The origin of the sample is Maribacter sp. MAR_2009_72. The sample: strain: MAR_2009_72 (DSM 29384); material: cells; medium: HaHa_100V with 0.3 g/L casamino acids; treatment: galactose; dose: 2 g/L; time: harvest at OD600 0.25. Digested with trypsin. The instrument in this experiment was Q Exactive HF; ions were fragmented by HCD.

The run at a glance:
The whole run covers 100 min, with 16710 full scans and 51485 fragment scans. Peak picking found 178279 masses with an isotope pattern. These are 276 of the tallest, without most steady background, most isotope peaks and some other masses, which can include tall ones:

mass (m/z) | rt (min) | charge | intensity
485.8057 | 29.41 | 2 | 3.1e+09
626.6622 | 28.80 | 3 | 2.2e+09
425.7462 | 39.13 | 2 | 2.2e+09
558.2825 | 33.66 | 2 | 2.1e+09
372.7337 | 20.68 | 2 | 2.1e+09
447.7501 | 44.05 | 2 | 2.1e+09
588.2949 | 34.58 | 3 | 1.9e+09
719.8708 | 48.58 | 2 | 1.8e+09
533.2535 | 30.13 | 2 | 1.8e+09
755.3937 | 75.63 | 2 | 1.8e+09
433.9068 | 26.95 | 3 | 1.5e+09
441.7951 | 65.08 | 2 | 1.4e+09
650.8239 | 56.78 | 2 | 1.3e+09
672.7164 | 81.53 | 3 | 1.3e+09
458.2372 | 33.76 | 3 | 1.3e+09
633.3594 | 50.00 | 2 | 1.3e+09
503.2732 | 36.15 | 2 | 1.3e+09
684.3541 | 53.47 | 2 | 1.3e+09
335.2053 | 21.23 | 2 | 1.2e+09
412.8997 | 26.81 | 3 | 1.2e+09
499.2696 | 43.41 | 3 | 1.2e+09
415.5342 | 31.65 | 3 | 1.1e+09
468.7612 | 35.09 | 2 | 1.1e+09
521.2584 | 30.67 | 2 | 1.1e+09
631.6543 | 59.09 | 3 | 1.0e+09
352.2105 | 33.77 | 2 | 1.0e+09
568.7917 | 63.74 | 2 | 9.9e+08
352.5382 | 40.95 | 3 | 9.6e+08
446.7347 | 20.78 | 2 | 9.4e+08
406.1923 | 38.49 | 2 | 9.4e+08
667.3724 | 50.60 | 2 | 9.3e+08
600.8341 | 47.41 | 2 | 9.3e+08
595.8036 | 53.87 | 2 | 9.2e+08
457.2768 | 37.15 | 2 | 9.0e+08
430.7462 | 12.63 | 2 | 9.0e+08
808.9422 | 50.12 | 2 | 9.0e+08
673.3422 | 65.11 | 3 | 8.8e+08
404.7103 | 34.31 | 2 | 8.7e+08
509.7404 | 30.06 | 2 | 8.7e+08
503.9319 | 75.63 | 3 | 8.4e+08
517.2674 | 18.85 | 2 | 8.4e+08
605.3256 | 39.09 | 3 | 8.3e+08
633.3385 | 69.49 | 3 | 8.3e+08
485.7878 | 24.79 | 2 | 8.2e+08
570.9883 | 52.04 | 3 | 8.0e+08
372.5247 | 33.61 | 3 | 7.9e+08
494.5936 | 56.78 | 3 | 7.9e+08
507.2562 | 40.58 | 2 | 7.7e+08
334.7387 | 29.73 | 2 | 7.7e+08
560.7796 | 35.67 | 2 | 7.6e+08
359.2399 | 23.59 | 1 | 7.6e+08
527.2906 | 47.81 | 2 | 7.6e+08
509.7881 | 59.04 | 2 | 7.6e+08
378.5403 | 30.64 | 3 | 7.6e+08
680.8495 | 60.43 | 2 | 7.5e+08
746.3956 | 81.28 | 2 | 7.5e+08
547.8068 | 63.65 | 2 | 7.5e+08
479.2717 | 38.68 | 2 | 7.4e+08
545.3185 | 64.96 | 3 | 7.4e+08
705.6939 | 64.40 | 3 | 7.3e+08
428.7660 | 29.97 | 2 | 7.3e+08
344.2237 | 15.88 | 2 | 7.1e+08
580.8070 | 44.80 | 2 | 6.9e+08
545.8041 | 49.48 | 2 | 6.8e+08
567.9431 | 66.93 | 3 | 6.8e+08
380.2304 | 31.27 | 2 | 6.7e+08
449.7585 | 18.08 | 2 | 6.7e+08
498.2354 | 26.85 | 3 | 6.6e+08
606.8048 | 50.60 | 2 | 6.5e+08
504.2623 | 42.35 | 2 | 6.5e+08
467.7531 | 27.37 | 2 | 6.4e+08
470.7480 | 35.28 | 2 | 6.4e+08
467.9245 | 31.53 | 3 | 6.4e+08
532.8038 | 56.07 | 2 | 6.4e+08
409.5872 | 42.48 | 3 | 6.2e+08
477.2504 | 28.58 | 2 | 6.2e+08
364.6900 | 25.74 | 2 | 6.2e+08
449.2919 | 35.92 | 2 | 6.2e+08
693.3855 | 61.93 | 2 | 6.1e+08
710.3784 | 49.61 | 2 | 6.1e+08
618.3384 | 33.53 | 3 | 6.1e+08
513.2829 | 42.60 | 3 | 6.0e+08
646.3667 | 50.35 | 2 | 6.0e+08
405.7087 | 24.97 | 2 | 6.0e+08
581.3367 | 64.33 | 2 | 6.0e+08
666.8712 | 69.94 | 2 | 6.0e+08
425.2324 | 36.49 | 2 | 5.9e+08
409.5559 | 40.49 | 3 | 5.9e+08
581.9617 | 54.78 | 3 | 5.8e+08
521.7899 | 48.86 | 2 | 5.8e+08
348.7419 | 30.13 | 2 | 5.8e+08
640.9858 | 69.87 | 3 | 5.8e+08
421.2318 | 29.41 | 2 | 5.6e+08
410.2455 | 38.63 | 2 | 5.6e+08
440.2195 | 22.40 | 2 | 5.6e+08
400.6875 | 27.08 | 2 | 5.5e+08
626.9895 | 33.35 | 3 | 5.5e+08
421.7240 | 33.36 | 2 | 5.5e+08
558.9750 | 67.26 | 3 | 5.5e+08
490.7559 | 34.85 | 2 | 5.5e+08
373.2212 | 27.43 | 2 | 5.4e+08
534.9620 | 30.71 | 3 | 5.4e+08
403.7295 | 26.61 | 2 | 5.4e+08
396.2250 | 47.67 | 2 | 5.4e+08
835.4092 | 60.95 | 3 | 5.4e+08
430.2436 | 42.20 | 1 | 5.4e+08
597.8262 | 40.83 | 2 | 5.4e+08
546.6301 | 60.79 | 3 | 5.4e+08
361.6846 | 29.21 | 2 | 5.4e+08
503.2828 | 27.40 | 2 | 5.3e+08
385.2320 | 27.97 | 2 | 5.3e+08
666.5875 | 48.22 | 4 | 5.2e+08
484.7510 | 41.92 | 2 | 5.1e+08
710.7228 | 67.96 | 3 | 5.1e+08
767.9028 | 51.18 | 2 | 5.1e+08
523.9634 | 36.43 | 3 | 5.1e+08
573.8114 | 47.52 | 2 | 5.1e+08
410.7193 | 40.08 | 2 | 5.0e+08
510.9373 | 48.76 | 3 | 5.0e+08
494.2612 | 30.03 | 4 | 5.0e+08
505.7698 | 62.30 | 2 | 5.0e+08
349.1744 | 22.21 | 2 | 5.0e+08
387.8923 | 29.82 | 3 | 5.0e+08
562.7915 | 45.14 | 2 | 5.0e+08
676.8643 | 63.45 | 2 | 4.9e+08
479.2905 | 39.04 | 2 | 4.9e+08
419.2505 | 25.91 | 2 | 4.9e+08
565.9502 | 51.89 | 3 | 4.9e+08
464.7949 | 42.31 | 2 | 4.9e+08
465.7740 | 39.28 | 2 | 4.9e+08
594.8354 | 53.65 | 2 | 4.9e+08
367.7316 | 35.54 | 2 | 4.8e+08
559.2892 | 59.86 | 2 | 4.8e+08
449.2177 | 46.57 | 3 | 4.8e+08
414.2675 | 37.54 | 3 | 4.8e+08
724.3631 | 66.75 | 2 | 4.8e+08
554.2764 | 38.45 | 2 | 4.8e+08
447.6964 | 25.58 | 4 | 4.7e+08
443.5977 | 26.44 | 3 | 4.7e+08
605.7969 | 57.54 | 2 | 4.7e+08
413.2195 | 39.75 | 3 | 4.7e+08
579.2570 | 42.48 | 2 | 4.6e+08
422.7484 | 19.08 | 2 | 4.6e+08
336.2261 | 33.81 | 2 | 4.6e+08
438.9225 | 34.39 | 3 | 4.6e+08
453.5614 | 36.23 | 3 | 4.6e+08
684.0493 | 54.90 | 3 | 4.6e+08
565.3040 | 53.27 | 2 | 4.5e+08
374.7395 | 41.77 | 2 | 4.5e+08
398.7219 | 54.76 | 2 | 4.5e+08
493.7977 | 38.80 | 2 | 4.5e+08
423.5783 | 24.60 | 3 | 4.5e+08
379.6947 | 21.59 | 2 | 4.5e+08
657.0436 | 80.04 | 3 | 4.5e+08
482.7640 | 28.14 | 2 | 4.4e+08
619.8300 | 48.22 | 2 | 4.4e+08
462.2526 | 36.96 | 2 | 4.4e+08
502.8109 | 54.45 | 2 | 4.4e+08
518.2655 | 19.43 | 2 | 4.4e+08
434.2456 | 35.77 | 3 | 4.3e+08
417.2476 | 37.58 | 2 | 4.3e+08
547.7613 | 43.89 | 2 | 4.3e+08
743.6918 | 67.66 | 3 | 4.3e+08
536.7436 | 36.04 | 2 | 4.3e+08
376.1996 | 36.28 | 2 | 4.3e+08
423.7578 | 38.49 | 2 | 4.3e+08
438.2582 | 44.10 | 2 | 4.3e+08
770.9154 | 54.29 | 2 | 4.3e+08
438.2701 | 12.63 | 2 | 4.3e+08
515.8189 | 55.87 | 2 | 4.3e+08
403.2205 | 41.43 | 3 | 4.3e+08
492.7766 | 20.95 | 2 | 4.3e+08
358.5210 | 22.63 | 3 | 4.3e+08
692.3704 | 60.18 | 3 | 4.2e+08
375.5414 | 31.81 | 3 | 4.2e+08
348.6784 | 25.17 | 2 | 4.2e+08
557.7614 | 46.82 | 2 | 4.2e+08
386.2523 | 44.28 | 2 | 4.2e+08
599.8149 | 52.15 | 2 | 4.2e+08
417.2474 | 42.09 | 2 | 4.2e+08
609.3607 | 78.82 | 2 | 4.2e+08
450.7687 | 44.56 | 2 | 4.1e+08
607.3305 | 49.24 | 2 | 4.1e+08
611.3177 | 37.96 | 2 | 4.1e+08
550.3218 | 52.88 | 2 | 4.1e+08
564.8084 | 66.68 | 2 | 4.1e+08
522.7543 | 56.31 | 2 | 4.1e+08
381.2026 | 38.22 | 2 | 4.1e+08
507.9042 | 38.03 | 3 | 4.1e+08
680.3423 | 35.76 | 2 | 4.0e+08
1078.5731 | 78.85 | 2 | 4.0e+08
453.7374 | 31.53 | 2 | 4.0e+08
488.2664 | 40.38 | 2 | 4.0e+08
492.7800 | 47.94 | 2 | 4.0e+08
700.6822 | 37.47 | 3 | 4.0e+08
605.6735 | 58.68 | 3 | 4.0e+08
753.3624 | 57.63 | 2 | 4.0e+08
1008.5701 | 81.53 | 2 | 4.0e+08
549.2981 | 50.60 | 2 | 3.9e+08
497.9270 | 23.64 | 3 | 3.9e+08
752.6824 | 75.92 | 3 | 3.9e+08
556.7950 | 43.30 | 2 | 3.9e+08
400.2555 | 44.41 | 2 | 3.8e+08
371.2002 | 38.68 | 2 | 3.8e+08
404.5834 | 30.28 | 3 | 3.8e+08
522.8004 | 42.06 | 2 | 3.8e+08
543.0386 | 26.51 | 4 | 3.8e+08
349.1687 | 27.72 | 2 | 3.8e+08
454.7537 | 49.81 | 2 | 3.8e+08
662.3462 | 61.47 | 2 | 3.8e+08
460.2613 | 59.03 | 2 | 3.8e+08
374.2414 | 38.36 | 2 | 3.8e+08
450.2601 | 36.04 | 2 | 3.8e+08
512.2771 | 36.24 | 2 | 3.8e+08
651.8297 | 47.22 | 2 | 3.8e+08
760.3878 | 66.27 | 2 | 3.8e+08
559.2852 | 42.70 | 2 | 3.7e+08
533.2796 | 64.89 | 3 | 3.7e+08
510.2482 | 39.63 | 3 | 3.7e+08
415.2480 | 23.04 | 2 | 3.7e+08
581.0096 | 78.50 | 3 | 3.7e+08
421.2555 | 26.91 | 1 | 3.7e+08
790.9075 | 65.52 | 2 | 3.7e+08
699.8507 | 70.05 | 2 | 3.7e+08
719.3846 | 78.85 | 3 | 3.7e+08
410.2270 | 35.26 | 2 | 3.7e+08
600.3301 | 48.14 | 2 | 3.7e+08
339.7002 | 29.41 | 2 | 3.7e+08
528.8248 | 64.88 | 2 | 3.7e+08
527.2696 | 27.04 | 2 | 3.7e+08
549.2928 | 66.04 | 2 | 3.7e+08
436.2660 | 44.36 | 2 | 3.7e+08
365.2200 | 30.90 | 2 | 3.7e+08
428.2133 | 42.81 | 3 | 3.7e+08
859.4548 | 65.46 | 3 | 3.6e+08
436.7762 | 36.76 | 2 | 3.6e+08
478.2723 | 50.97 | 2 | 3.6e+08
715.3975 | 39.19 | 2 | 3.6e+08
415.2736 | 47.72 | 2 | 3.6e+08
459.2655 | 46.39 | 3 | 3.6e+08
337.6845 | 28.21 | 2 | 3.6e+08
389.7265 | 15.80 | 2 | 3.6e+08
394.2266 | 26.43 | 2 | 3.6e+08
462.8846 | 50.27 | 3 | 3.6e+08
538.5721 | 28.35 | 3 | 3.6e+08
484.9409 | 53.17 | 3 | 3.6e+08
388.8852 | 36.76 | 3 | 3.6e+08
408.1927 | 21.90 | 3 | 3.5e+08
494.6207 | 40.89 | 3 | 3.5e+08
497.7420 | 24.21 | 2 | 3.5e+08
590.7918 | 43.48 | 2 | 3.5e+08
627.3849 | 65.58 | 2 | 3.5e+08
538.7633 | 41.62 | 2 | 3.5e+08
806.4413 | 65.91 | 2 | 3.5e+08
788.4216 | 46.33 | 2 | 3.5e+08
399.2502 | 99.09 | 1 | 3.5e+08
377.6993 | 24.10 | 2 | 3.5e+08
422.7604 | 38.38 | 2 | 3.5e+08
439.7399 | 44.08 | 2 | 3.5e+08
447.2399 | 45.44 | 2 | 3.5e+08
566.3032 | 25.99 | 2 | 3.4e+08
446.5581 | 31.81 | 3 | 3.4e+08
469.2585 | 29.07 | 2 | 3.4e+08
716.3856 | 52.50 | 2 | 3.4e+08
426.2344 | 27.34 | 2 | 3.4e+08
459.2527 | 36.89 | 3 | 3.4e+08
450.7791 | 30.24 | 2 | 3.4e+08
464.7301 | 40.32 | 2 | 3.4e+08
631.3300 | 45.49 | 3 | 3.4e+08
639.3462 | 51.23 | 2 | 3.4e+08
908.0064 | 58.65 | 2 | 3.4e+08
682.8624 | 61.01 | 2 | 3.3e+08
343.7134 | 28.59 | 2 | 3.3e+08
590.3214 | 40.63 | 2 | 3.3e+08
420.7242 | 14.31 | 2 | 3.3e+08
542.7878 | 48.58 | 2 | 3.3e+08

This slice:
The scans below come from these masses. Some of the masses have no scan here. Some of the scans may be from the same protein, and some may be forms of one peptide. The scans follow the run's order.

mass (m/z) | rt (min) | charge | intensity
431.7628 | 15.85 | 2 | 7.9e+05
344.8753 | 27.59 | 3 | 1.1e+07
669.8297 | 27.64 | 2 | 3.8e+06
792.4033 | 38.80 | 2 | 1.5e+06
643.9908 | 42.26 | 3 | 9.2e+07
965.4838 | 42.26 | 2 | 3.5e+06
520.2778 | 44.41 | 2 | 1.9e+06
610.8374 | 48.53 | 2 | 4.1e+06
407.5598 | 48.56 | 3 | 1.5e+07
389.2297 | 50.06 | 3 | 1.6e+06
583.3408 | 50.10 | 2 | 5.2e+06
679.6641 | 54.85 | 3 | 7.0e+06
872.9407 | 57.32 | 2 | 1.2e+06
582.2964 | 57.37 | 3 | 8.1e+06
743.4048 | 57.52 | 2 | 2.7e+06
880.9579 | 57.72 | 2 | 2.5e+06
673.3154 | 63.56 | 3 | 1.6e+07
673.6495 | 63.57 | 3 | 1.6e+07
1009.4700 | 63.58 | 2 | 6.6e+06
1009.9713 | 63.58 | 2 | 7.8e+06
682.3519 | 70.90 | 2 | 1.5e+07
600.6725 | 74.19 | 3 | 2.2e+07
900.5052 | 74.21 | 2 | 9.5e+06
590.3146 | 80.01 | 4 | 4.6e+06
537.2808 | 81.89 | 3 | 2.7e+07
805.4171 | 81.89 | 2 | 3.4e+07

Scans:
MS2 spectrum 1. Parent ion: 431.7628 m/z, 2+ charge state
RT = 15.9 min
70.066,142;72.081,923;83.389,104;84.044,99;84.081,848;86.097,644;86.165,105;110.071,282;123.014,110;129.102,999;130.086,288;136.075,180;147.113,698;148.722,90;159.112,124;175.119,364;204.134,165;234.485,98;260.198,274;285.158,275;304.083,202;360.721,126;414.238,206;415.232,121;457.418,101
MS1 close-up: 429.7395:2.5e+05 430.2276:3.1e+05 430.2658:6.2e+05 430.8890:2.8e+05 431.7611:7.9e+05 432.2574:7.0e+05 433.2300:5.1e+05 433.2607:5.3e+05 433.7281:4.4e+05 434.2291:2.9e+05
Peptide call: no confident match

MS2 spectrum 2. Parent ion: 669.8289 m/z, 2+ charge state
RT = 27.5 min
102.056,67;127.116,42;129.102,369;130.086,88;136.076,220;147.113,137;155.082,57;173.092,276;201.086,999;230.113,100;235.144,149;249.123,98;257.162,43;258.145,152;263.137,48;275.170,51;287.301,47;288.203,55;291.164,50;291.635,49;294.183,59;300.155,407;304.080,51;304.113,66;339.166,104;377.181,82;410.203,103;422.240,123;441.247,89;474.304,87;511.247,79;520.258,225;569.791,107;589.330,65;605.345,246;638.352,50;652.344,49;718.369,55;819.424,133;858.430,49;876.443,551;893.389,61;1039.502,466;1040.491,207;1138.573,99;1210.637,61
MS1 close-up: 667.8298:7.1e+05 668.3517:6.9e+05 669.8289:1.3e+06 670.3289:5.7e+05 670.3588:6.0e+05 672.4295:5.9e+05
Peptide call: AEVYGTEDAKQK [secure]
What each peak is: 147.113 y1 | 275.170 y2 | 474.304 y4 | 589.330 y5 | 718.369 y6 | 819.424 y7 | 876.443 y8 | 1039.502 y9 | 520.258 y9²⁺ | 1138.573 y10 | 569.791 y10²⁺ | 201.086 b2 | 300.155 b3 | 129.102 y1-H2O | 130.086 y1-NH3 | 257.162 y2-H2O | 258.145 y2-NH3 | 858.430 y8-H2O | 511.247 y9-H2O²⁺ | 173.092 a2 | 235.144 internal-VY-CO | 263.137 internal-VY | 102.056 imm. E | 136.076 imm. Y

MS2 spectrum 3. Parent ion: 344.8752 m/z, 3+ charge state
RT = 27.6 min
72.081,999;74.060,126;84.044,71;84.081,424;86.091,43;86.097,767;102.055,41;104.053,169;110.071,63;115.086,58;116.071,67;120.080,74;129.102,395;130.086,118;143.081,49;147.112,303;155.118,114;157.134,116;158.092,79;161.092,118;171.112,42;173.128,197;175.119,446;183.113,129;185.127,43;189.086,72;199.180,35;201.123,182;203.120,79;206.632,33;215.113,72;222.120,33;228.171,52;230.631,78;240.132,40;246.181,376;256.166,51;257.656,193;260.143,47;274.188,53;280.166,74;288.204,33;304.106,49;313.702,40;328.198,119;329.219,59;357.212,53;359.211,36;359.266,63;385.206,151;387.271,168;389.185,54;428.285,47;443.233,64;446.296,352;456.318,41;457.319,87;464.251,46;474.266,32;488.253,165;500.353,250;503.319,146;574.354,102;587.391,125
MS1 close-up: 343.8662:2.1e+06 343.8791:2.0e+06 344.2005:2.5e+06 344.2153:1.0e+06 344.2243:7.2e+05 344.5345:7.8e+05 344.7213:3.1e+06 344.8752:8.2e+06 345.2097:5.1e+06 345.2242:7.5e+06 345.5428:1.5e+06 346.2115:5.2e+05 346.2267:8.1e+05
Peptide call: MKEVVSIVK [secure]
What each peak is: 147.112 y1 | 74.060 y1²⁺ | 246.181 y2 | 359.266 y3 | 446.296 y4 | 260.143 b2 | 389.185 b3 | 488.253 b4 | 129.102 y1-H2O | 130.086 y1-NH3 | 228.171 y2-H2O | 428.285 y4-H2O | 173.128 internal-SI-CO | 183.113 internal-SI-H2O | 201.123 internal-SI | 357.212 internal-KEV | 72.081 imm. V | 84.044 imm. E-H2O | 84.081 imm. K-NH3 | 86.097 imm. L/I | 102.055 imm. E | 104.053 imm. M

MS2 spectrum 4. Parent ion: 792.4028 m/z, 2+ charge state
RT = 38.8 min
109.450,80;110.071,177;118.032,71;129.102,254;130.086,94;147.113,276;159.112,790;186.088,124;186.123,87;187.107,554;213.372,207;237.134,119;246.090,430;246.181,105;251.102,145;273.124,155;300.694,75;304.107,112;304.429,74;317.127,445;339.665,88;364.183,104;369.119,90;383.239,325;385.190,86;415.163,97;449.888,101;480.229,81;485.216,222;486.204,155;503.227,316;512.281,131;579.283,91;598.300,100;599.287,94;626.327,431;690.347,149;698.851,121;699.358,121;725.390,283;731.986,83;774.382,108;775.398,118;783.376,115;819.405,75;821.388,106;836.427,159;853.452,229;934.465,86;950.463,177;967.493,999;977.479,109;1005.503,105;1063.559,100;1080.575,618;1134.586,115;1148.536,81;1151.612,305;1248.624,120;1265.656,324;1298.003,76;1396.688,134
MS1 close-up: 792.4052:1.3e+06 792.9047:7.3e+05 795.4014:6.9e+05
Peptide call: SVMNALNQVNEHVK as its M+1 isotope [secure]
What each peak is: 147.113 y1 | 246.181 y2 | 383.239 y3 | 512.281 y4 | 626.327 y5 | 725.390 y6 | 853.452 y7 | 967.493 y8 | 1080.575 y9 | 1151.612 y10 | 1265.656 y11 | 1396.688 y12 | 698.851 y12²⁺ | 187.107 b2 | 503.227 b5 | 129.102 y1-H2O | 130.086 y1-NH3 | 836.427 y7-NH3 | 950.463 y8-NH3 | 1063.559 y9-NH3 | 1134.586 y10-NH3 | 1248.624 y11-NH3 | 415.163 b4-NH3 | 485.216 b5-H2O | 486.204 b5-NH3 | 598.300 b6-H2O | 599.287 b6-NH3 | 159.112 a2 | 186.088 internal-NA | 237.134 internal-HV | 246.090 internal-MN | 317.127 internal-MNA | 110.071 imm. H | 699.358 y12²⁺ 13C

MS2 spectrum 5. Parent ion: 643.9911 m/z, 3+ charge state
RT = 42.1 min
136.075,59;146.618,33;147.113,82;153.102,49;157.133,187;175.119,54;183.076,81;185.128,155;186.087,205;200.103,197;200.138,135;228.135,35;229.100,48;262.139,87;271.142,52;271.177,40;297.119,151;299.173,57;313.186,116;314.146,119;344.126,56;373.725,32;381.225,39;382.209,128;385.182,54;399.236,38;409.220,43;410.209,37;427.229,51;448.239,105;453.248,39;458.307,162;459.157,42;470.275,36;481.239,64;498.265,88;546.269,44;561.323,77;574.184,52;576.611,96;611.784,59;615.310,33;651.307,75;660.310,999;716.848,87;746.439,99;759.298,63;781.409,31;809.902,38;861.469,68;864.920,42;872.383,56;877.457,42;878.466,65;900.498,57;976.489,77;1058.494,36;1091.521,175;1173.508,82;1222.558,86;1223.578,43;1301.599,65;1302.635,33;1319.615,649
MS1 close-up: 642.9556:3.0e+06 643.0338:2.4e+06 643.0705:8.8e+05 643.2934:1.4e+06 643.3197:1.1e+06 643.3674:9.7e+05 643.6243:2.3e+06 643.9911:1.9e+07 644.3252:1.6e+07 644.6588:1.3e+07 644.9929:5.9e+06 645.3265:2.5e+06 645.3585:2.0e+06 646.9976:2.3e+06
Peptide call: IAQANIPMDDDGKISVDK [secure]
What each peak is: 147.113 y1 | 262.139 y2 | 448.239 y4 | 561.323 y5 | 746.439 y7 | 373.725 y7²⁺ | 861.469 y8 | 976.489 y9 | 1091.521 y10 | 546.269 y10²⁺ | 1222.558 y11 | 611.784 y11²⁺ | 1319.615 y12 | 660.310 y12²⁺ | 716.848 y13²⁺ | 185.128 b2 | 313.186 b3 | 498.265 b5 | 1301.599 y12-H2O | 651.307 y12-H2O²⁺ | 481.239 b5-NH3 | 157.133 a2 | 470.275 a5 | 186.087 internal-AN | 200.103 internal-AQ | 200.138 internal-NI-CO | 228.135 internal-NI | 229.100 internal-PM | 271.142 internal-AQA | 299.173 internal-ANI | 314.146 internal-QAN | 344.126 internal-PMD | 385.182 internal-AQAN | 427.229 internal-QANI | 459.157 internal-PMDD | 574.184 internal-PMDDD

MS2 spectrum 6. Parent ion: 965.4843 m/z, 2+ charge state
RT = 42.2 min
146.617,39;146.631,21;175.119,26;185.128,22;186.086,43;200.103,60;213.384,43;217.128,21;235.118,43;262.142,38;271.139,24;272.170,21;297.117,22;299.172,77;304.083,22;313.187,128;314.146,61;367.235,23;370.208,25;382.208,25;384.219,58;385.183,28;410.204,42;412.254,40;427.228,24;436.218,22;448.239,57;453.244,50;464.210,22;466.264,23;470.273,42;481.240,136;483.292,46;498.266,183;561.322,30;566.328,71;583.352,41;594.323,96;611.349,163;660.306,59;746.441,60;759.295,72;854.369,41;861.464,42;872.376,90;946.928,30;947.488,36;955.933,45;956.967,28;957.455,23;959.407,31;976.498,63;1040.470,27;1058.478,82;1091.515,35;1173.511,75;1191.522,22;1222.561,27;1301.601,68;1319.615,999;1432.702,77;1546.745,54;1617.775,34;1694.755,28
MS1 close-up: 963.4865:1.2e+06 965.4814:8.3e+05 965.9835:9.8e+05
The same neutral mass as scan 5, in a different charge state and at about the same time. Recurring here: that scan's y5, y7, y8, y9, y10, y11, y12 and y12²⁺.
Peptide call: IAQANIPMDDDGKISVDK [secure]
What each peak is: 262.142 y2 | 448.239 y4 | 561.322 y5 | 746.441 y7 | 861.464 y8 | 976.498 y9 | 1091.515 y10 | 1222.561 y11 | 1319.615 y12 | 660.306 y12²⁺ | 1432.702 y13 | 1546.745 y14 | 1617.775 y15 | 185.128 b2 | 313.187 b3 | 384.219 b4 | 498.266 b5 | 611.349 b6 | 1301.601 y12-H2O | 481.240 b5-NH3 | 594.323 b6-NH3 | 470.273 a5 | 583.352 a6 | 956.967 precursor-NH3²⁺ | 186.086 internal-AN | 200.103 internal-AQ | 271.139 internal-AQA | 299.172 internal-ANI | 314.146 internal-QAN | 385.183 internal-AQAN | 427.228 internal-QANI

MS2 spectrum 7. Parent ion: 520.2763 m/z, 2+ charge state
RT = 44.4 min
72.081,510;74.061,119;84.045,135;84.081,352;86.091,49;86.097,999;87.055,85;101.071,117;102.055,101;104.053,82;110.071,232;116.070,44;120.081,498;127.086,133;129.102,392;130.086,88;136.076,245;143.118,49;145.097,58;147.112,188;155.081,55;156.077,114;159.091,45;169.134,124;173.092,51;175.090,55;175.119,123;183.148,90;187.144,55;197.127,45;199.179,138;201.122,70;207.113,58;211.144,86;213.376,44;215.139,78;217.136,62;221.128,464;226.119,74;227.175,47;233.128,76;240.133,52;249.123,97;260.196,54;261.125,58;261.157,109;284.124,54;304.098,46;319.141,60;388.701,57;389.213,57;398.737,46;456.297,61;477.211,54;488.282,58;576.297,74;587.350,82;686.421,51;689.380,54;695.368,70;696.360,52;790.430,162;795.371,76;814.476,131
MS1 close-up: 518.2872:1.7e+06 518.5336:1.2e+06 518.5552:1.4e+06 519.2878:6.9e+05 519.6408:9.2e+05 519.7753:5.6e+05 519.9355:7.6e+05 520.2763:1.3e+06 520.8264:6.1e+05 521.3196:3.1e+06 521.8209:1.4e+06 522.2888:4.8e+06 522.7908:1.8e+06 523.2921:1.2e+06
Peptide call: TFTLSDNLK as its M+1 isotope [favoured]
What each peak is: 147.112 y1 | 260.196 y2 | 576.297 y5 | 689.380 y6 | 790.430 y7 | 249.123 b2 | 129.102 y1-H2O | 130.086 y1-NH3 | 74.061 a1 | 221.128 a2 | 84.081 imm. K-NH3 | 86.097 imm. L/I | 87.055 imm. N | 120.081 imm. F

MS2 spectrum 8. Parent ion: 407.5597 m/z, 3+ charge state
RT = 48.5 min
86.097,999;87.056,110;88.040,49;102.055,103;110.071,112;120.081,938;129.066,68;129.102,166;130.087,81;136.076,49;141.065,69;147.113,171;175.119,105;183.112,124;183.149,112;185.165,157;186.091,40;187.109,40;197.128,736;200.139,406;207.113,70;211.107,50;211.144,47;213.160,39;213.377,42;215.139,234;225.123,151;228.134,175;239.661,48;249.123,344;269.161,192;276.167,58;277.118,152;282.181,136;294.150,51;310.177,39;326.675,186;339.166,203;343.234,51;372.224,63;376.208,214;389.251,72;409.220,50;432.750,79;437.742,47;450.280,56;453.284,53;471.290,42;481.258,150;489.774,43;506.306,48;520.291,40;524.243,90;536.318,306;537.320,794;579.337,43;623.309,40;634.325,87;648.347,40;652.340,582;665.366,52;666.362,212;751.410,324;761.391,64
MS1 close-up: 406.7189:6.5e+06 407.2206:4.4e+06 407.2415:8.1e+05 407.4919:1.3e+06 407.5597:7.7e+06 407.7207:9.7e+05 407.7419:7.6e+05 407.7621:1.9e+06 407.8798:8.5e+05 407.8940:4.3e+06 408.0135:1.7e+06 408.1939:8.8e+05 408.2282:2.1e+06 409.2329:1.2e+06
Peptide call: ELNLVDSFRK [secure]
What each peak is: 147.113 y1 | 450.280 y3 | 537.320 y4 | 269.161 y4²⁺ | 652.340 y5 | 326.675 y5²⁺ | 751.410 y6 | 376.208 y6²⁺ | 432.750 y7²⁺ | 489.774 y8²⁺ | 129.102 y1-H2O | 130.087 y1-NH3 | 520.291 y4-NH3 | 634.325 y5-H2O | 481.258 y8-NH3²⁺ | 225.123 b2-H2O | 339.166 b3-H2O | 102.055 a1 | 215.139 a2 | 185.165 internal-LV-CO | 200.139 internal-LN-CO | 213.160 internal-LV | 228.134 internal-LN | 86.097 imm. L/I | 87.056 imm. N | 88.040 imm. D | 120.081 imm. F

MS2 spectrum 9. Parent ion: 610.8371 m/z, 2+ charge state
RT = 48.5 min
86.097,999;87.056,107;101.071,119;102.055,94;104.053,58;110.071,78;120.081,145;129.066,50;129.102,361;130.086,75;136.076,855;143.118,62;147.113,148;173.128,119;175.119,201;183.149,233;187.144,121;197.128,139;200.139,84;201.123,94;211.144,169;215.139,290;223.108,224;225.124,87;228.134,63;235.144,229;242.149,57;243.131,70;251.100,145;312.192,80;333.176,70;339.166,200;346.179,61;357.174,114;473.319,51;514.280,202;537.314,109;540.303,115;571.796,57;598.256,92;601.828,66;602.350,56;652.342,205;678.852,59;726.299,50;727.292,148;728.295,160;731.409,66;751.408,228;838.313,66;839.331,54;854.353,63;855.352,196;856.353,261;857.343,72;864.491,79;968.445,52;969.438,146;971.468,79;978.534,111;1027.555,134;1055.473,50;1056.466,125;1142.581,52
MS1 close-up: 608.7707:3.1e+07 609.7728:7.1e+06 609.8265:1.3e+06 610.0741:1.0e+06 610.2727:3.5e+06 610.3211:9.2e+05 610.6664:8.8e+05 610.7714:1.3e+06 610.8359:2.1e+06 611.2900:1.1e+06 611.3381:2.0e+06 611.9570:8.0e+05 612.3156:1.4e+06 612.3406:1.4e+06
The same neutral mass as scan 8, in a different charge state and at about the same time. Recurring here: scan 8's y1, y4, y5 and y6.
Peptide call: ELNLVDSFRK [secure]
What each peak is: 147.113 y1 | 537.314 y4 | 652.342 y5 | 751.408 y6 | 864.491 y7 | 978.534 y8 | 243.131 b2 | 357.174 b3 | 129.102 y1-H2O | 130.086 y1-NH3 | 225.124 b2-H2O | 339.166 b3-H2O | 102.055 a1 | 215.139 a2 | 601.828 precursor-H2O²⁺ | 86.097 imm. L/I | 87.056 imm. N | 120.081 imm. F

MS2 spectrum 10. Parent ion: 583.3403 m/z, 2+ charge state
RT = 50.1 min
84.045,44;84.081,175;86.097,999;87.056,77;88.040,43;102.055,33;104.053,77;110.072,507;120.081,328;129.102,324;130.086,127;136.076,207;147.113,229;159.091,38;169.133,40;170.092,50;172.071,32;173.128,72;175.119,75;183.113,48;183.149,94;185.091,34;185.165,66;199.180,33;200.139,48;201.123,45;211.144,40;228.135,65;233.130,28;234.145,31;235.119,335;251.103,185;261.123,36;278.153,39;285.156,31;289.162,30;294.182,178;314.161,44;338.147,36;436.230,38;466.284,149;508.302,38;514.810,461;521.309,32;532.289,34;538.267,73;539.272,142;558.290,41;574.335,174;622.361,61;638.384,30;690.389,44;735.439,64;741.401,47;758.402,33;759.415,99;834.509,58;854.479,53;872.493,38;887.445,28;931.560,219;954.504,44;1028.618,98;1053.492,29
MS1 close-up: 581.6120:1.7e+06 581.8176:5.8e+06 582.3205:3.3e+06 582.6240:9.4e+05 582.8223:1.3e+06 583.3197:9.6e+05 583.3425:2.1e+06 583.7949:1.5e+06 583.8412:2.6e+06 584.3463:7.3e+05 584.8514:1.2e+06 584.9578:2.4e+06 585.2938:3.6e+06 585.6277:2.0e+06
Peptide call: HPPSLINIFK [secure]
What each peak is: 147.113 y1 | 294.182 y2 | 521.309 y4 | 834.509 y7 | 931.560 y8 | 466.284 y8²⁺ | 1028.618 y9 | 514.810 y9²⁺ | 235.119 b2 | 532.289 b5 | 759.415 b7 | 872.493 b8 | 129.102 y1-H2O | 130.086 y1-NH3 | 314.161 b3-H2O | 741.401 b7-H2O | 574.335 precursor-H2O²⁺ | 173.128 internal-SL-CO | 183.113 internal-SL-H2O | 185.091 internal-PS | 200.139 internal-IN-CO | 201.123 internal-SL | 228.135 internal-IN | 638.384 internal-PSLINI | 84.081 imm. K-NH3 | 86.097 imm. L/I | 87.056 imm. N | 110.072 imm. H | 120.081 imm. F

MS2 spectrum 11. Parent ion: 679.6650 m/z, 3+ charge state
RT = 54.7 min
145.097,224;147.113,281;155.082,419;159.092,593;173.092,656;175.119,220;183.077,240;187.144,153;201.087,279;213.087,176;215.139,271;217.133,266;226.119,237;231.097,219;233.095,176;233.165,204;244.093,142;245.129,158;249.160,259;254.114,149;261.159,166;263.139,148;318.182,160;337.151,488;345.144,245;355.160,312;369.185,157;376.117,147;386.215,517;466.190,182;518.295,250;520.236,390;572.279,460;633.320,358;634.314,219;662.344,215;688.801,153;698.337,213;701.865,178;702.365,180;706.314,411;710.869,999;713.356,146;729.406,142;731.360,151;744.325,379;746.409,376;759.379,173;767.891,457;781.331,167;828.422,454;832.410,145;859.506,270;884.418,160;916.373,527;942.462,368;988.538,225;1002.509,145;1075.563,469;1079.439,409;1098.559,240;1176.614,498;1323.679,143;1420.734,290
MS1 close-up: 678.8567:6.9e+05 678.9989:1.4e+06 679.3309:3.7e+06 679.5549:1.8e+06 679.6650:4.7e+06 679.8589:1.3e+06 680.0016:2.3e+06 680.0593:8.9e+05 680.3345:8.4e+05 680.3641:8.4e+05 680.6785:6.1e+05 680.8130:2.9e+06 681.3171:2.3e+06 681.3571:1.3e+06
Peptide call: EAATENPFTSELLDNKEK as its M+1 isotope [secure]
What each peak is: 147.113 y1 | 518.295 y4 | 633.320 y5 | 746.409 y6 | 988.538 y8 | 1075.563 y9 | 1176.614 y10 | 1323.679 y11 | 662.344 y11²⁺ | 1420.734 y12 | 710.869 y12²⁺ | 767.891 y13²⁺ | 832.410 y14²⁺ | 201.087 b2 | 701.865 y12-H2O²⁺ | 759.379 y13-NH3²⁺ | 183.077 b2-H2O | 254.114 b3-H2O | 355.160 b4-H2O | 173.092 a2 | 345.144 internal-TEN | 702.365 y12-H2O²⁺ 13C

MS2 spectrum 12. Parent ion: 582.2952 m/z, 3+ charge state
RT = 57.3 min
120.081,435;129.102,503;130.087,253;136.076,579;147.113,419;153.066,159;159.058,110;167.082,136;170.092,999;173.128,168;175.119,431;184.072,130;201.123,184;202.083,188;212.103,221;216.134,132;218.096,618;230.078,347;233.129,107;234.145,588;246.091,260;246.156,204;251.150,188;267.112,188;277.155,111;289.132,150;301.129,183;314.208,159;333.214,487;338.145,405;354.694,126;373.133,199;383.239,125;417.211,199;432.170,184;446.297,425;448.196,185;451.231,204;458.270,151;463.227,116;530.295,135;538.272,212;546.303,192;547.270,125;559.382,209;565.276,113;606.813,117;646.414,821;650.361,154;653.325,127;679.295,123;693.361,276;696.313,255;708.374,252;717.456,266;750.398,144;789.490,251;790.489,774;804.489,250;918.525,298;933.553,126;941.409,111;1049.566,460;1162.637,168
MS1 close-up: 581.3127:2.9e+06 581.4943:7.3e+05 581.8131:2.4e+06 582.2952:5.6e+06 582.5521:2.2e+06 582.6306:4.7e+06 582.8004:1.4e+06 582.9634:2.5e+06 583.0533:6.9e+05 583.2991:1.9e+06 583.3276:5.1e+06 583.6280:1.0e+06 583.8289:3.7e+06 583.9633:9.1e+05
Peptide call: NMAEHIMNSASLIVSK [secure]
What each peak is: 147.113 y1 | 234.145 y2 | 333.214 y3 | 446.297 y4 | 559.382 y5 | 646.414 y6 | 717.456 y7 | 804.489 y8 | 918.525 y9 | 1049.566 y10 | 650.361 y12²⁺ | 750.398 y14²⁺ | 246.091 b2 | 696.313 b6 | 941.409 b8 | 129.102 y1-H2O | 130.087 y1-NH3 | 216.134 y2-H2O | 679.295 b6-NH3 | 218.096 a2 | 289.132 a3 | 314.208 internal-SLI | 338.145 internal-AEH | 451.231 internal-AEHI

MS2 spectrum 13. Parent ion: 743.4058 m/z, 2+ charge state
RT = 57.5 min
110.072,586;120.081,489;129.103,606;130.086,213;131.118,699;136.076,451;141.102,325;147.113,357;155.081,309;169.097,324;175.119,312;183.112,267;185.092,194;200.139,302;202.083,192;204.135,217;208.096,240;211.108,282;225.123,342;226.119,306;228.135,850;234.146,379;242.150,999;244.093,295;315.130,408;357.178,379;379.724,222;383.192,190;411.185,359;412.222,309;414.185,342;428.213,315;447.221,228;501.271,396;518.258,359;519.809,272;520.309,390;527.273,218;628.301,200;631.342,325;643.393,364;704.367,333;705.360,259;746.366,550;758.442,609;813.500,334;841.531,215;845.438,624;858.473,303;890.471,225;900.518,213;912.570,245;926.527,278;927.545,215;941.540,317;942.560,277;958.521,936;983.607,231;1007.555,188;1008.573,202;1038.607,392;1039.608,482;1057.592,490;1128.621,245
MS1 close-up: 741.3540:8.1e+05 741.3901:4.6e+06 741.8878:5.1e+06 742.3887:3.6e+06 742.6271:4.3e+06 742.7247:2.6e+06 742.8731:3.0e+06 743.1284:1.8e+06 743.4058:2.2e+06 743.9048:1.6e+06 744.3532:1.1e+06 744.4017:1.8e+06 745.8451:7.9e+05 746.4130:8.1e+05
Peptide call: LNEAVLVDIANEGK as its M+1 isotope [secure]
What each peak is: 147.113 y1 | 204.135 y2 | 447.221 y4 | 518.258 y5 | 631.342 y6 | 746.366 y7 | 845.438 y8 | 958.521 y9 | 1057.592 y10 | 1128.621 y11 | 228.135 b2 | 357.178 b3 | 428.213 b4 | 129.103 y1-H2O | 130.086 y1-NH3 | 211.108 b2-NH3 | 411.185 b4-NH3 | 200.139 a2 | 315.130 internal-NEA

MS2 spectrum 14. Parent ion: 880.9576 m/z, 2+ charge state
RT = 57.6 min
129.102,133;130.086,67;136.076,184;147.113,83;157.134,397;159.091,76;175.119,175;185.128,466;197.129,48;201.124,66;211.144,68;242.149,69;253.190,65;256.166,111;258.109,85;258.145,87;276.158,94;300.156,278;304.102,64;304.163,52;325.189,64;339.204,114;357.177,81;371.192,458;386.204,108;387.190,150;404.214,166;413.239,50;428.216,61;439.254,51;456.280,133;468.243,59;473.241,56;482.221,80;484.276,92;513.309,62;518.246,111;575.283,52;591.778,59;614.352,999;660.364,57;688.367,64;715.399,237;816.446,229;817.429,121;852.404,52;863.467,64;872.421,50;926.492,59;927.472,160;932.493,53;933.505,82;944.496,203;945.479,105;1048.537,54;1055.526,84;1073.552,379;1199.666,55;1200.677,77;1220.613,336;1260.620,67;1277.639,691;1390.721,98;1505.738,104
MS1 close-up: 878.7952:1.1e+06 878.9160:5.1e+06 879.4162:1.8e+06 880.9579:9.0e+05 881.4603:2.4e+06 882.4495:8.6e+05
Peptide call: ALADLGFEQTTPIQEK [secure]
What each peak is: 147.113 y1 | 276.158 y2 | 404.214 y3 | 614.352 y5 | 715.399 y6 | 816.446 y7 | 944.496 y8 | 1073.552 y9 | 1220.613 y10 | 1277.639 y11 | 1390.721 y12 | 1505.738 y13 | 185.128 b2 | 256.166 b3 | 371.192 b4 | 484.276 b5 | 688.367 b7 | 129.102 y1-H2O | 130.086 y1-NH3 | 258.145 y2-H2O | 386.204 y3-H2O | 387.190 y3-NH3 | 926.492 y8-H2O | 1260.620 y11-NH3 | 157.134 a2 | 456.280 a5 | 211.144 internal-PI | 242.149 internal-IQ | 258.109 internal-EQ | 300.156 internal-LAD | 339.204 internal-PIQ | 357.177 internal-ADLG | 413.239 internal-LADL | 428.216 internal-QTTP | 468.243 internal-PIQE

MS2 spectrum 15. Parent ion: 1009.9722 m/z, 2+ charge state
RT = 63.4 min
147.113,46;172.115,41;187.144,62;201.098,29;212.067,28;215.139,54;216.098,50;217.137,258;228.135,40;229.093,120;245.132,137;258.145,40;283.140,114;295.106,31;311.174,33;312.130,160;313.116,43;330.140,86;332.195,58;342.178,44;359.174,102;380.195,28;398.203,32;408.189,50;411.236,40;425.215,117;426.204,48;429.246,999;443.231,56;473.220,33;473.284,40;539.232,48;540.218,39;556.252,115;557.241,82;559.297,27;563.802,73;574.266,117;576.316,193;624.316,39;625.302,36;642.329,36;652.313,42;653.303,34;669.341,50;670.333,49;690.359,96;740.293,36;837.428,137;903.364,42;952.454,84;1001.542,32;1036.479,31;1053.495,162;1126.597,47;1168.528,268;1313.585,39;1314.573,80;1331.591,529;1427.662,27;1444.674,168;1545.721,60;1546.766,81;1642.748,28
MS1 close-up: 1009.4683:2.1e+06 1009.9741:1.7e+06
Peptide call: MLNNTIYDTDFNFPGQK as its M+1 isotope [secure]
What each peak is: 147.113 y1 | 332.195 y3 | 429.246 y4 | 576.316 y5 | 690.359 y6 | 837.428 y7 | 952.454 y8 | 1053.495 y9 | 1168.528 y10 | 1331.591 y11 | 1444.674 y12 | 1545.721 y13 | 245.132 b2 | 359.174 b3 | 473.220 b4 | 574.266 b5 | 258.145 y2-NH3 | 411.236 y4-H2O | 1036.479 y9-NH3 | 1313.585 y11-H2O | 1314.573 y11-NH3 | 1427.662 y12-NH3 | 1642.748 y14-NH3 | 556.252 b5-H2O | 557.241 b5-NH3 | 669.341 b6-H2O | 217.137 a2 | 187.144 internal-TI-CO | 201.098 internal-NN-CO | 215.139 internal-TI | 216.098 internal-NT | 228.135 internal-LN | 229.093 internal-NN | 283.140 internal-PGQ | 312.130 internal-NNT-H2O | 330.140 internal-NNT | 342.178 internal-LNN

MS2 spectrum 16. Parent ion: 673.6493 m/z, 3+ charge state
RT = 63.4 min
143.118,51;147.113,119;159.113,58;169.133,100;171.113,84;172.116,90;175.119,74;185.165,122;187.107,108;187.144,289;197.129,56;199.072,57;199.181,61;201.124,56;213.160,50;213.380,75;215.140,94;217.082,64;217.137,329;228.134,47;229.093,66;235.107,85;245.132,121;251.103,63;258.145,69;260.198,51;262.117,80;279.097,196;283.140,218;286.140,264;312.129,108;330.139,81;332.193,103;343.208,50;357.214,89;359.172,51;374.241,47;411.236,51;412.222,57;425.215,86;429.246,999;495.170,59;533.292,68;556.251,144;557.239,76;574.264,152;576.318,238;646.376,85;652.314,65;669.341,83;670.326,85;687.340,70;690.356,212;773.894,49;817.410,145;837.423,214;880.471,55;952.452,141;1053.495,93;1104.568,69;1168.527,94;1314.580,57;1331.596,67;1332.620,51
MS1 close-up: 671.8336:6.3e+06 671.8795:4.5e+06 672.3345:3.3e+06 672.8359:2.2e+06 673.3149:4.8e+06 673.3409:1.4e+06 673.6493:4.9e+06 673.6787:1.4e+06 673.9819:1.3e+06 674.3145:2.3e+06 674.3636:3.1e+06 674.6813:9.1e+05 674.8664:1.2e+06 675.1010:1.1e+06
Peptide call: MLNNTIYDTDFNFPGQK as its M+1 isotope [secure]
What each peak is: 147.113 y1 | 332.193 y3 | 429.246 y4 | 576.318 y5 | 690.356 y6 | 837.423 y7 | 952.452 y8 | 1053.495 y9 | 1168.527 y10 | 1331.596 y11 | 245.132 b2 | 359.172 b3 | 574.264 b5 | 258.145 y2-NH3 | 411.236 y4-H2O | 412.222 y4-NH3 | 556.251 b5-H2O | 557.239 b5-NH3 | 669.341 b6-H2O | 670.326 b6-NH3 | 217.137 a2 | 187.144 internal-TI-CO | 197.129 internal-TI-H2O | 199.072 internal-DT-H2O | 215.140 internal-TI | 217.082 internal-DT | 228.134 internal-LN | 229.093 internal-NN | 251.103 internal-YD-CO | 262.117 internal-FN | 279.097 internal-YD | 283.140 internal-PGQ | 312.129 internal-NNT-H2O | 330.139 internal-NNT | 495.170 internal-YDTD

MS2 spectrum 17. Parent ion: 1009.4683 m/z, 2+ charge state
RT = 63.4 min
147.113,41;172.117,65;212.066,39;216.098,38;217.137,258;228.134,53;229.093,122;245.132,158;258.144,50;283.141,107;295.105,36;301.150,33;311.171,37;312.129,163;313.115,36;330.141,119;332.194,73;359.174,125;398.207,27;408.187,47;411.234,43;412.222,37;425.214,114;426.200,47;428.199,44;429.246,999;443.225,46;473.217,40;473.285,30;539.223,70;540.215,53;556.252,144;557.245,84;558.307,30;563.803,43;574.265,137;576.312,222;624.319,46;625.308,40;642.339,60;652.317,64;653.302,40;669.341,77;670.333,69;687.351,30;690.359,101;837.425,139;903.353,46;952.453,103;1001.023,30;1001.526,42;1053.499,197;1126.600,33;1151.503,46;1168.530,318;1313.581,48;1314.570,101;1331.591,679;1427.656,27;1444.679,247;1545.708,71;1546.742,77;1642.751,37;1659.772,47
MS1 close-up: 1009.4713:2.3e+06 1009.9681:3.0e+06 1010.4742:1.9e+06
Peptide call: MLNNTIYDTDFNFPGQK [secure]
What each peak is: 147.113 y1 | 332.194 y3 | 429.246 y4 | 576.312 y5 | 690.359 y6 | 837.425 y7 | 952.453 y8 | 1053.499 y9 | 1168.530 y10 | 1331.591 y11 | 1444.679 y12 | 1545.708 y13 | 1659.772 y14 | 245.132 b2 | 359.174 b3 | 473.217 b4 | 574.265 b5 | 687.351 b6 | 258.144 y2-NH3 | 411.234 y4-H2O | 412.222 y4-NH3 | 1151.503 y10-NH3 | 1313.581 y11-H2O | 1314.570 y11-NH3 | 1427.656 y12-NH3 | 1642.751 y14-NH3 | 556.252 b5-H2O | 557.245 b5-NH3 | 669.341 b6-H2O | 670.333 b6-NH3 | 217.137 a2 | 216.098 internal-NT | 228.134 internal-LN | 229.093 internal-NN | 283.141 internal-PGQ | 312.129 internal-NNT-H2O | 330.141 internal-NNT | 443.225 internal-LNNT

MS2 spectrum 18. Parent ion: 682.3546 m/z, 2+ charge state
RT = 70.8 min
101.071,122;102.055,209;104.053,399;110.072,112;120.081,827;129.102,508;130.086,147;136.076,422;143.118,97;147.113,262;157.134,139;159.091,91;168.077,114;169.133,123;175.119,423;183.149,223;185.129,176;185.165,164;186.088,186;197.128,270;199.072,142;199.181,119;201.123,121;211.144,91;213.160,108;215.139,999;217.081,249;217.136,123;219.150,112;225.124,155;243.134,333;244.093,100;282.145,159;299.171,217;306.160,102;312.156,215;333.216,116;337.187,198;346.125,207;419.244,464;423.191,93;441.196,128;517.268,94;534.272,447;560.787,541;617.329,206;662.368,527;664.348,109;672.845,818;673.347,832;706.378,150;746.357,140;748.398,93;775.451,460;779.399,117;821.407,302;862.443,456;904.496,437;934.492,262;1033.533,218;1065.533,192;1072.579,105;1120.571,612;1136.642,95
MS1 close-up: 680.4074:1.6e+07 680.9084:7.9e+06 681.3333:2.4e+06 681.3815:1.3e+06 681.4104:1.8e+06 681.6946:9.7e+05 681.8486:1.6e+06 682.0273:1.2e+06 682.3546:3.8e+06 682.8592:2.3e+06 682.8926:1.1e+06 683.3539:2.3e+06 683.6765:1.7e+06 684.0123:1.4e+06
Peptide call: QGIMLDLMESVK [secure]
What each peak is: 147.113 y1 | 333.216 y3 | 706.378 y6 | 821.407 y7 | 934.492 y8 | 1065.533 y9 | 186.088 b2 | 299.171 b3 | 129.102 y1-H2O | 130.086 y1-NH3 | 168.077 b2-H2O | 282.145 b3-NH3 | 101.071 a1 | 673.347 precursor-H2O²⁺ | 102.055 imm. E | 104.053 imm. M

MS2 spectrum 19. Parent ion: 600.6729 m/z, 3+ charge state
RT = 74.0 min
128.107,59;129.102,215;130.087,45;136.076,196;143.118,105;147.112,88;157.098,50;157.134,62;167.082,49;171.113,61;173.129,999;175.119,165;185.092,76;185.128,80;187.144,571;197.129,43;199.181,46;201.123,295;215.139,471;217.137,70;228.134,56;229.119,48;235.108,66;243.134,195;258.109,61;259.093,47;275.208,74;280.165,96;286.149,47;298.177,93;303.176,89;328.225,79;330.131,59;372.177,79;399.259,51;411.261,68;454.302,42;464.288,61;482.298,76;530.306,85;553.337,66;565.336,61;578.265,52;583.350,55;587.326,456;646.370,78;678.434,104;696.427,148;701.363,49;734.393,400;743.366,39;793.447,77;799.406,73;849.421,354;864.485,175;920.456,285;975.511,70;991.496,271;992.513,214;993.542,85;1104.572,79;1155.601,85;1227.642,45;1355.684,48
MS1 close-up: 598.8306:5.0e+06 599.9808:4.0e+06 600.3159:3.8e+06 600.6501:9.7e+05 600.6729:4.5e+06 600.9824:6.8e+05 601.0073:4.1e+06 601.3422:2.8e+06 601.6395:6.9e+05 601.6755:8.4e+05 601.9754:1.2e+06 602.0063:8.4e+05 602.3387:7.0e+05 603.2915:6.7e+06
Peptide call: TLIAPSLLAADFGNLQR [secure]
What each peak is: 175.119 y1 | 303.176 y2 | 530.306 y4 | 587.326 y5 | 734.393 y6 | 849.421 y7 | 920.456 y8 | 991.496 y9 | 1104.572 y10 | 793.447 y15²⁺ | 215.139 b2 | 328.225 b3 | 399.259 b4 | 583.350 b6 | 696.427 b7 | 286.149 y2-NH3 | 197.129 b2-H2O | 565.336 b6-H2O | 187.144 a2 | 157.098 internal-PS-CO | 157.134 internal-IA-CO | 167.082 internal-PS-H2O | 173.129 internal-SL-CO | 185.092 internal-PS | 185.128 internal-IA | 201.123 internal-SL | 228.134 internal-NL | 258.109 internal-AAD | 280.165 internal-PSL-H2O | 298.177 internal-PSL | 411.261 internal-PSLL | 482.298 internal-PSLLA | 553.337 internal-PSLLAA

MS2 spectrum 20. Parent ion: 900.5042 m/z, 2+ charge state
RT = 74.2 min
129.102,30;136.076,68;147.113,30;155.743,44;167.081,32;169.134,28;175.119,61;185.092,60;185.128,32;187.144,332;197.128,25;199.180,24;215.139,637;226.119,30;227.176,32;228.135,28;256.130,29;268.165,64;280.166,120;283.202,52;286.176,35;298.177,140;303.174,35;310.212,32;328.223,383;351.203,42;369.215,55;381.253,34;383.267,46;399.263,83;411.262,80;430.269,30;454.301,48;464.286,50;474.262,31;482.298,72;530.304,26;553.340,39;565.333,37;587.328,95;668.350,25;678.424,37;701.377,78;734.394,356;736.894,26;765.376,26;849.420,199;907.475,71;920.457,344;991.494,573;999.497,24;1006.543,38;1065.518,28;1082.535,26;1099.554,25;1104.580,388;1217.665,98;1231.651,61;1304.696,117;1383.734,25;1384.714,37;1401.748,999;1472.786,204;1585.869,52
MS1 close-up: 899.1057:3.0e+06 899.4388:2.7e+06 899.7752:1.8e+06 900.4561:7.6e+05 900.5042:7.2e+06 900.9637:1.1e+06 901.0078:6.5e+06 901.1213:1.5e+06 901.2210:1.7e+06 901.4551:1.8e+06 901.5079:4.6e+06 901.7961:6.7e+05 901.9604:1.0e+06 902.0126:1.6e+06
Same neutral mass as scan 19, in a different charge state and at about the same time. Recurring here: scan 19's y2, y4, y5, y6, y7, y8, y9 and y10.
Peptide call: TLIAPSLLAADFGNLQR [secure]
What each peak is: 175.119 y1 | 303.174 y2 | 530.304 y4 | 587.328 y5 | 734.394 y6 | 849.420 y7 | 920.457 y8 | 991.494 y9 | 1104.580 y10 | 1217.665 y11 | 1304.696 y12 | 1401.748 y13 | 701.377 y13²⁺ | 1472.786 y14 | 736.894 y14²⁺ | 1585.869 y15 | 215.139 b2 | 328.223 b3 | 399.263 b4 | 1383.734 y13-H2O | 1384.714 y13-NH3 | 197.128 b2-H2O | 310.212 b3-H2O | 381.253 b4-H2O | 565.333 b6-H2O | 678.424 b7-H2O | 187.144 a2 | 167.081 internal-PS-H2O | 185.092 internal-PS | 185.128 internal-IA | 199.180 internal-LI-CO | 227.176 internal-LI | 228.135 internal-NL | 256.130 internal-APS | 280.166 internal-PSL-H2O | 298.177 internal-PSL | 369.215 internal-IAPS | 411.262 internal-PSLL | 482.298 internal-PSLLA

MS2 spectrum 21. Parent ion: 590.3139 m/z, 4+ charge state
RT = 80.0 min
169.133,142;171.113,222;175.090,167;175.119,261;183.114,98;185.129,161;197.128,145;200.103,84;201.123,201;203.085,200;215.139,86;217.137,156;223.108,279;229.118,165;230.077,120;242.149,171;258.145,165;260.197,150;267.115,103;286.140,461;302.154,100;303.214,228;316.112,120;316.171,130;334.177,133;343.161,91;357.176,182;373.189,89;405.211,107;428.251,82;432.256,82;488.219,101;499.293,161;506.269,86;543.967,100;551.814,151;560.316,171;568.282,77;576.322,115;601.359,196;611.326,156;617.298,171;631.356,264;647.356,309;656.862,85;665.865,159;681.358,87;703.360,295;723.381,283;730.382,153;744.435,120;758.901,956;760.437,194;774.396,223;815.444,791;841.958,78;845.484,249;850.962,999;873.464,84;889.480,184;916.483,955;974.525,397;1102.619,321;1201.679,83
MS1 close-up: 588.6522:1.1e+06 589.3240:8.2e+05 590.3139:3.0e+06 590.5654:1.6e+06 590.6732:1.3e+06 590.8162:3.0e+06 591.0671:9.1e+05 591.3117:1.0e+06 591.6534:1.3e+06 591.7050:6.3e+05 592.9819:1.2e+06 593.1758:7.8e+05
Peptide call: no confident match

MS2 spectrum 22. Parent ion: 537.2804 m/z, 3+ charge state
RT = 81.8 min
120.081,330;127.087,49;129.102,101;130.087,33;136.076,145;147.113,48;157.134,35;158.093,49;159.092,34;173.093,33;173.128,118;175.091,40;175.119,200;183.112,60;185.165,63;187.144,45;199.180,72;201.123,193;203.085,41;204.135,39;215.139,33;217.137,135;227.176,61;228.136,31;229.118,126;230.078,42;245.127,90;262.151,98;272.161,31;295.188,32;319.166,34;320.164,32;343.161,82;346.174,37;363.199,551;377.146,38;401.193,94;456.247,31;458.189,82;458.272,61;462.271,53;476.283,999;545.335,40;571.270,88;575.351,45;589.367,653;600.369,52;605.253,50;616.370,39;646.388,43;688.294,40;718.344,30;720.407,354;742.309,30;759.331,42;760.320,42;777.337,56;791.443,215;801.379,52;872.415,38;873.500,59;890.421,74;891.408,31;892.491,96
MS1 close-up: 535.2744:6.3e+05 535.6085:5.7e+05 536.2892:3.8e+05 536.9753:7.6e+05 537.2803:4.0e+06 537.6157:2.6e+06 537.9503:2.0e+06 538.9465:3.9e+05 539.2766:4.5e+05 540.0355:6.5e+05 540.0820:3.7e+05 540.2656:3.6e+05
Peptide call: IDLNDFTAMILTSR [secure]
What each peak is: 175.119 y1 | 262.151 y2 | 363.199 y3 | 476.283 y4 | 589.367 y5 | 295.188 y5²⁺ | 720.407 y6 | 791.443 y7 | 892.491 y8 | 229.118 b2 | 456.247 b4 | 571.270 b5 | 718.344 b6 | 890.421 b8 | 158.093 y1-NH3 | 245.127 y2-NH3 | 346.174 y3-NH3 | 458.272 y4-H2O | 801.379 b7-H2O | 872.415 b8-H2O | 201.123 a2 | 173.093 internal-TA | 175.091 internal-AM-CO | 187.144 internal-LT-CO | 199.180 internal-IL-CO | 203.085 internal-AM | 215.139 internal-LT | 227.176 internal-IL | 228.136 internal-LN | 230.078 internal-ND | 343.161 internal-DLN | 377.146 internal-NDF | 458.189 internal-DLND | 120.081 imm. F

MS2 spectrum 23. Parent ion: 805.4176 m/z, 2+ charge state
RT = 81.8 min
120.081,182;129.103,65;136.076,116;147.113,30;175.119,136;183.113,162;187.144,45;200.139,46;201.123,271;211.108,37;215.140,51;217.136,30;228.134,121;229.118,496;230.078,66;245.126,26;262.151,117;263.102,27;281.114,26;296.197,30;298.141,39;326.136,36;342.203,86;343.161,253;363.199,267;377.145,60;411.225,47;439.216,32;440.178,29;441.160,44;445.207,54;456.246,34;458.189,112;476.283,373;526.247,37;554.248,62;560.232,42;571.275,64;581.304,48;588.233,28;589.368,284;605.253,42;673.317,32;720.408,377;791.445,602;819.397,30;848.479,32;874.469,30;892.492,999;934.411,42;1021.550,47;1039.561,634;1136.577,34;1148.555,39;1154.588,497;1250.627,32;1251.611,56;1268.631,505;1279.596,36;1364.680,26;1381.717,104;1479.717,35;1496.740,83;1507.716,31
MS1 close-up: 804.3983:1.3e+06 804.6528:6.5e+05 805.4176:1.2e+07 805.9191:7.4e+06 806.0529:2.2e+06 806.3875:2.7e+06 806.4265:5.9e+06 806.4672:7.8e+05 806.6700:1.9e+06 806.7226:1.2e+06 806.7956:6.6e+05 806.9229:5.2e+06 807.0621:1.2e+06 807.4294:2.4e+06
Same neutral mass as scan 22, in a different charge state and at about the same time. Recurring here: that scan's y1, y2, y3, y4, y5, y6, y7 and y8.
Peptide call: IDLNDFTAMILTSR [secure]
What each peak is: 175.119 y1 | 262.151 y2 | 363.199 y3 | 476.283 y4 | 589.368 y5 | 720.408 y6 | 791.445 y7 | 892.492 y8 | 1039.561 y9 | 1154.588 y10 | 1268.631 y11 | 1381.717 y12 | 1496.740 y13 | 229.118 b2 | 342.203 b3 | 456.246 b4 | 571.275 b5 | 819.397 b7 | 245.126 y2-NH3 | 1021.550 y9-H2O | 1136.577 y10-H2O | 1250.627 y11-H2O | 1251.611 y11-NH3 | 1364.680 y12-NH3 | 1479.717 y13-NH3 | 211.108 b2-H2O | 439.216 b4-NH3 | 554.248 b5-NH3 | 201.123 a2 | 187.144 internal-LT-CO | 200.139 internal-LN-CO | 215.140 internal-LT | 228.134 internal-LN | 230.078 internal-ND | 263.102 internal-DF | 343.161 internal-DLN | 377.145 internal-NDF | 458.189 internal-DLND | 120.081 imm. F

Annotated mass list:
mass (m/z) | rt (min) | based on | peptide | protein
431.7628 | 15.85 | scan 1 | unknown | -
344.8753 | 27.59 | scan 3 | MKEVVSIVK | -
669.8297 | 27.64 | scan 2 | AEVYGTEDAKQK | -
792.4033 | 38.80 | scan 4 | SVMNALNQVNEHVK as its M+1 isotope | -
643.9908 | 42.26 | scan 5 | IAQANIPMDDDGKISVDK | -
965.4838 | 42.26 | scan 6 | IAQANIPMDDDGKISVDK | -
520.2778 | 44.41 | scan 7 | TFTLSDNLK as its M+1 isotope (uncertain) | -
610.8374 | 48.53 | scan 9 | ELNLVDSFRK | -
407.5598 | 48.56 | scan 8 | ELNLVDSFRK | -
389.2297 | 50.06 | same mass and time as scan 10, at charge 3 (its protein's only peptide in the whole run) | HPPSLINIFK | ung (rests on one peptide)
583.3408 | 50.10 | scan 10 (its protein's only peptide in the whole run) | HPPSLINIFK | ung (rests on one peptide)
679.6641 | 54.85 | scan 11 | EAATENPFTSELLDNKEK as its M+1 isotope | -
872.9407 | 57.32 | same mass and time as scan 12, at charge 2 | NMAEHIMNSASLIVSK | -
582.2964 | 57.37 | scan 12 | NMAEHIMNSASLIVSK | -
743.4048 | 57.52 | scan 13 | LNEAVLVDIANEGK as its M+1 isotope | -
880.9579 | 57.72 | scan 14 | ALADLGFEQTTPIQEK | -
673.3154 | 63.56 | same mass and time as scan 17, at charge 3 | MLNNTIYDTDFNFPGQK | -
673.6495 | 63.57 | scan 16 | MLNNTIYDTDFNFPGQK as its M+1 isotope | -
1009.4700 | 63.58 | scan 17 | MLNNTIYDTDFNFPGQK | -
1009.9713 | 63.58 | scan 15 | MLNNTIYDTDFNFPGQK as its M+1 isotope | -
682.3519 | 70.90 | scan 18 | QGIMLDLMESVK | -
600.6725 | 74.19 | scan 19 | TLIAPSLLAADFGNLQR | -
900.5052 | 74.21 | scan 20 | TLIAPSLLAADFGNLQR | -
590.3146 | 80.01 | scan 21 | unknown | -
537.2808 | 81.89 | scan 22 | IDLNDFTAMILTSR | -
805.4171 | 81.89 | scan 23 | IDLNDFTAMILTSR | -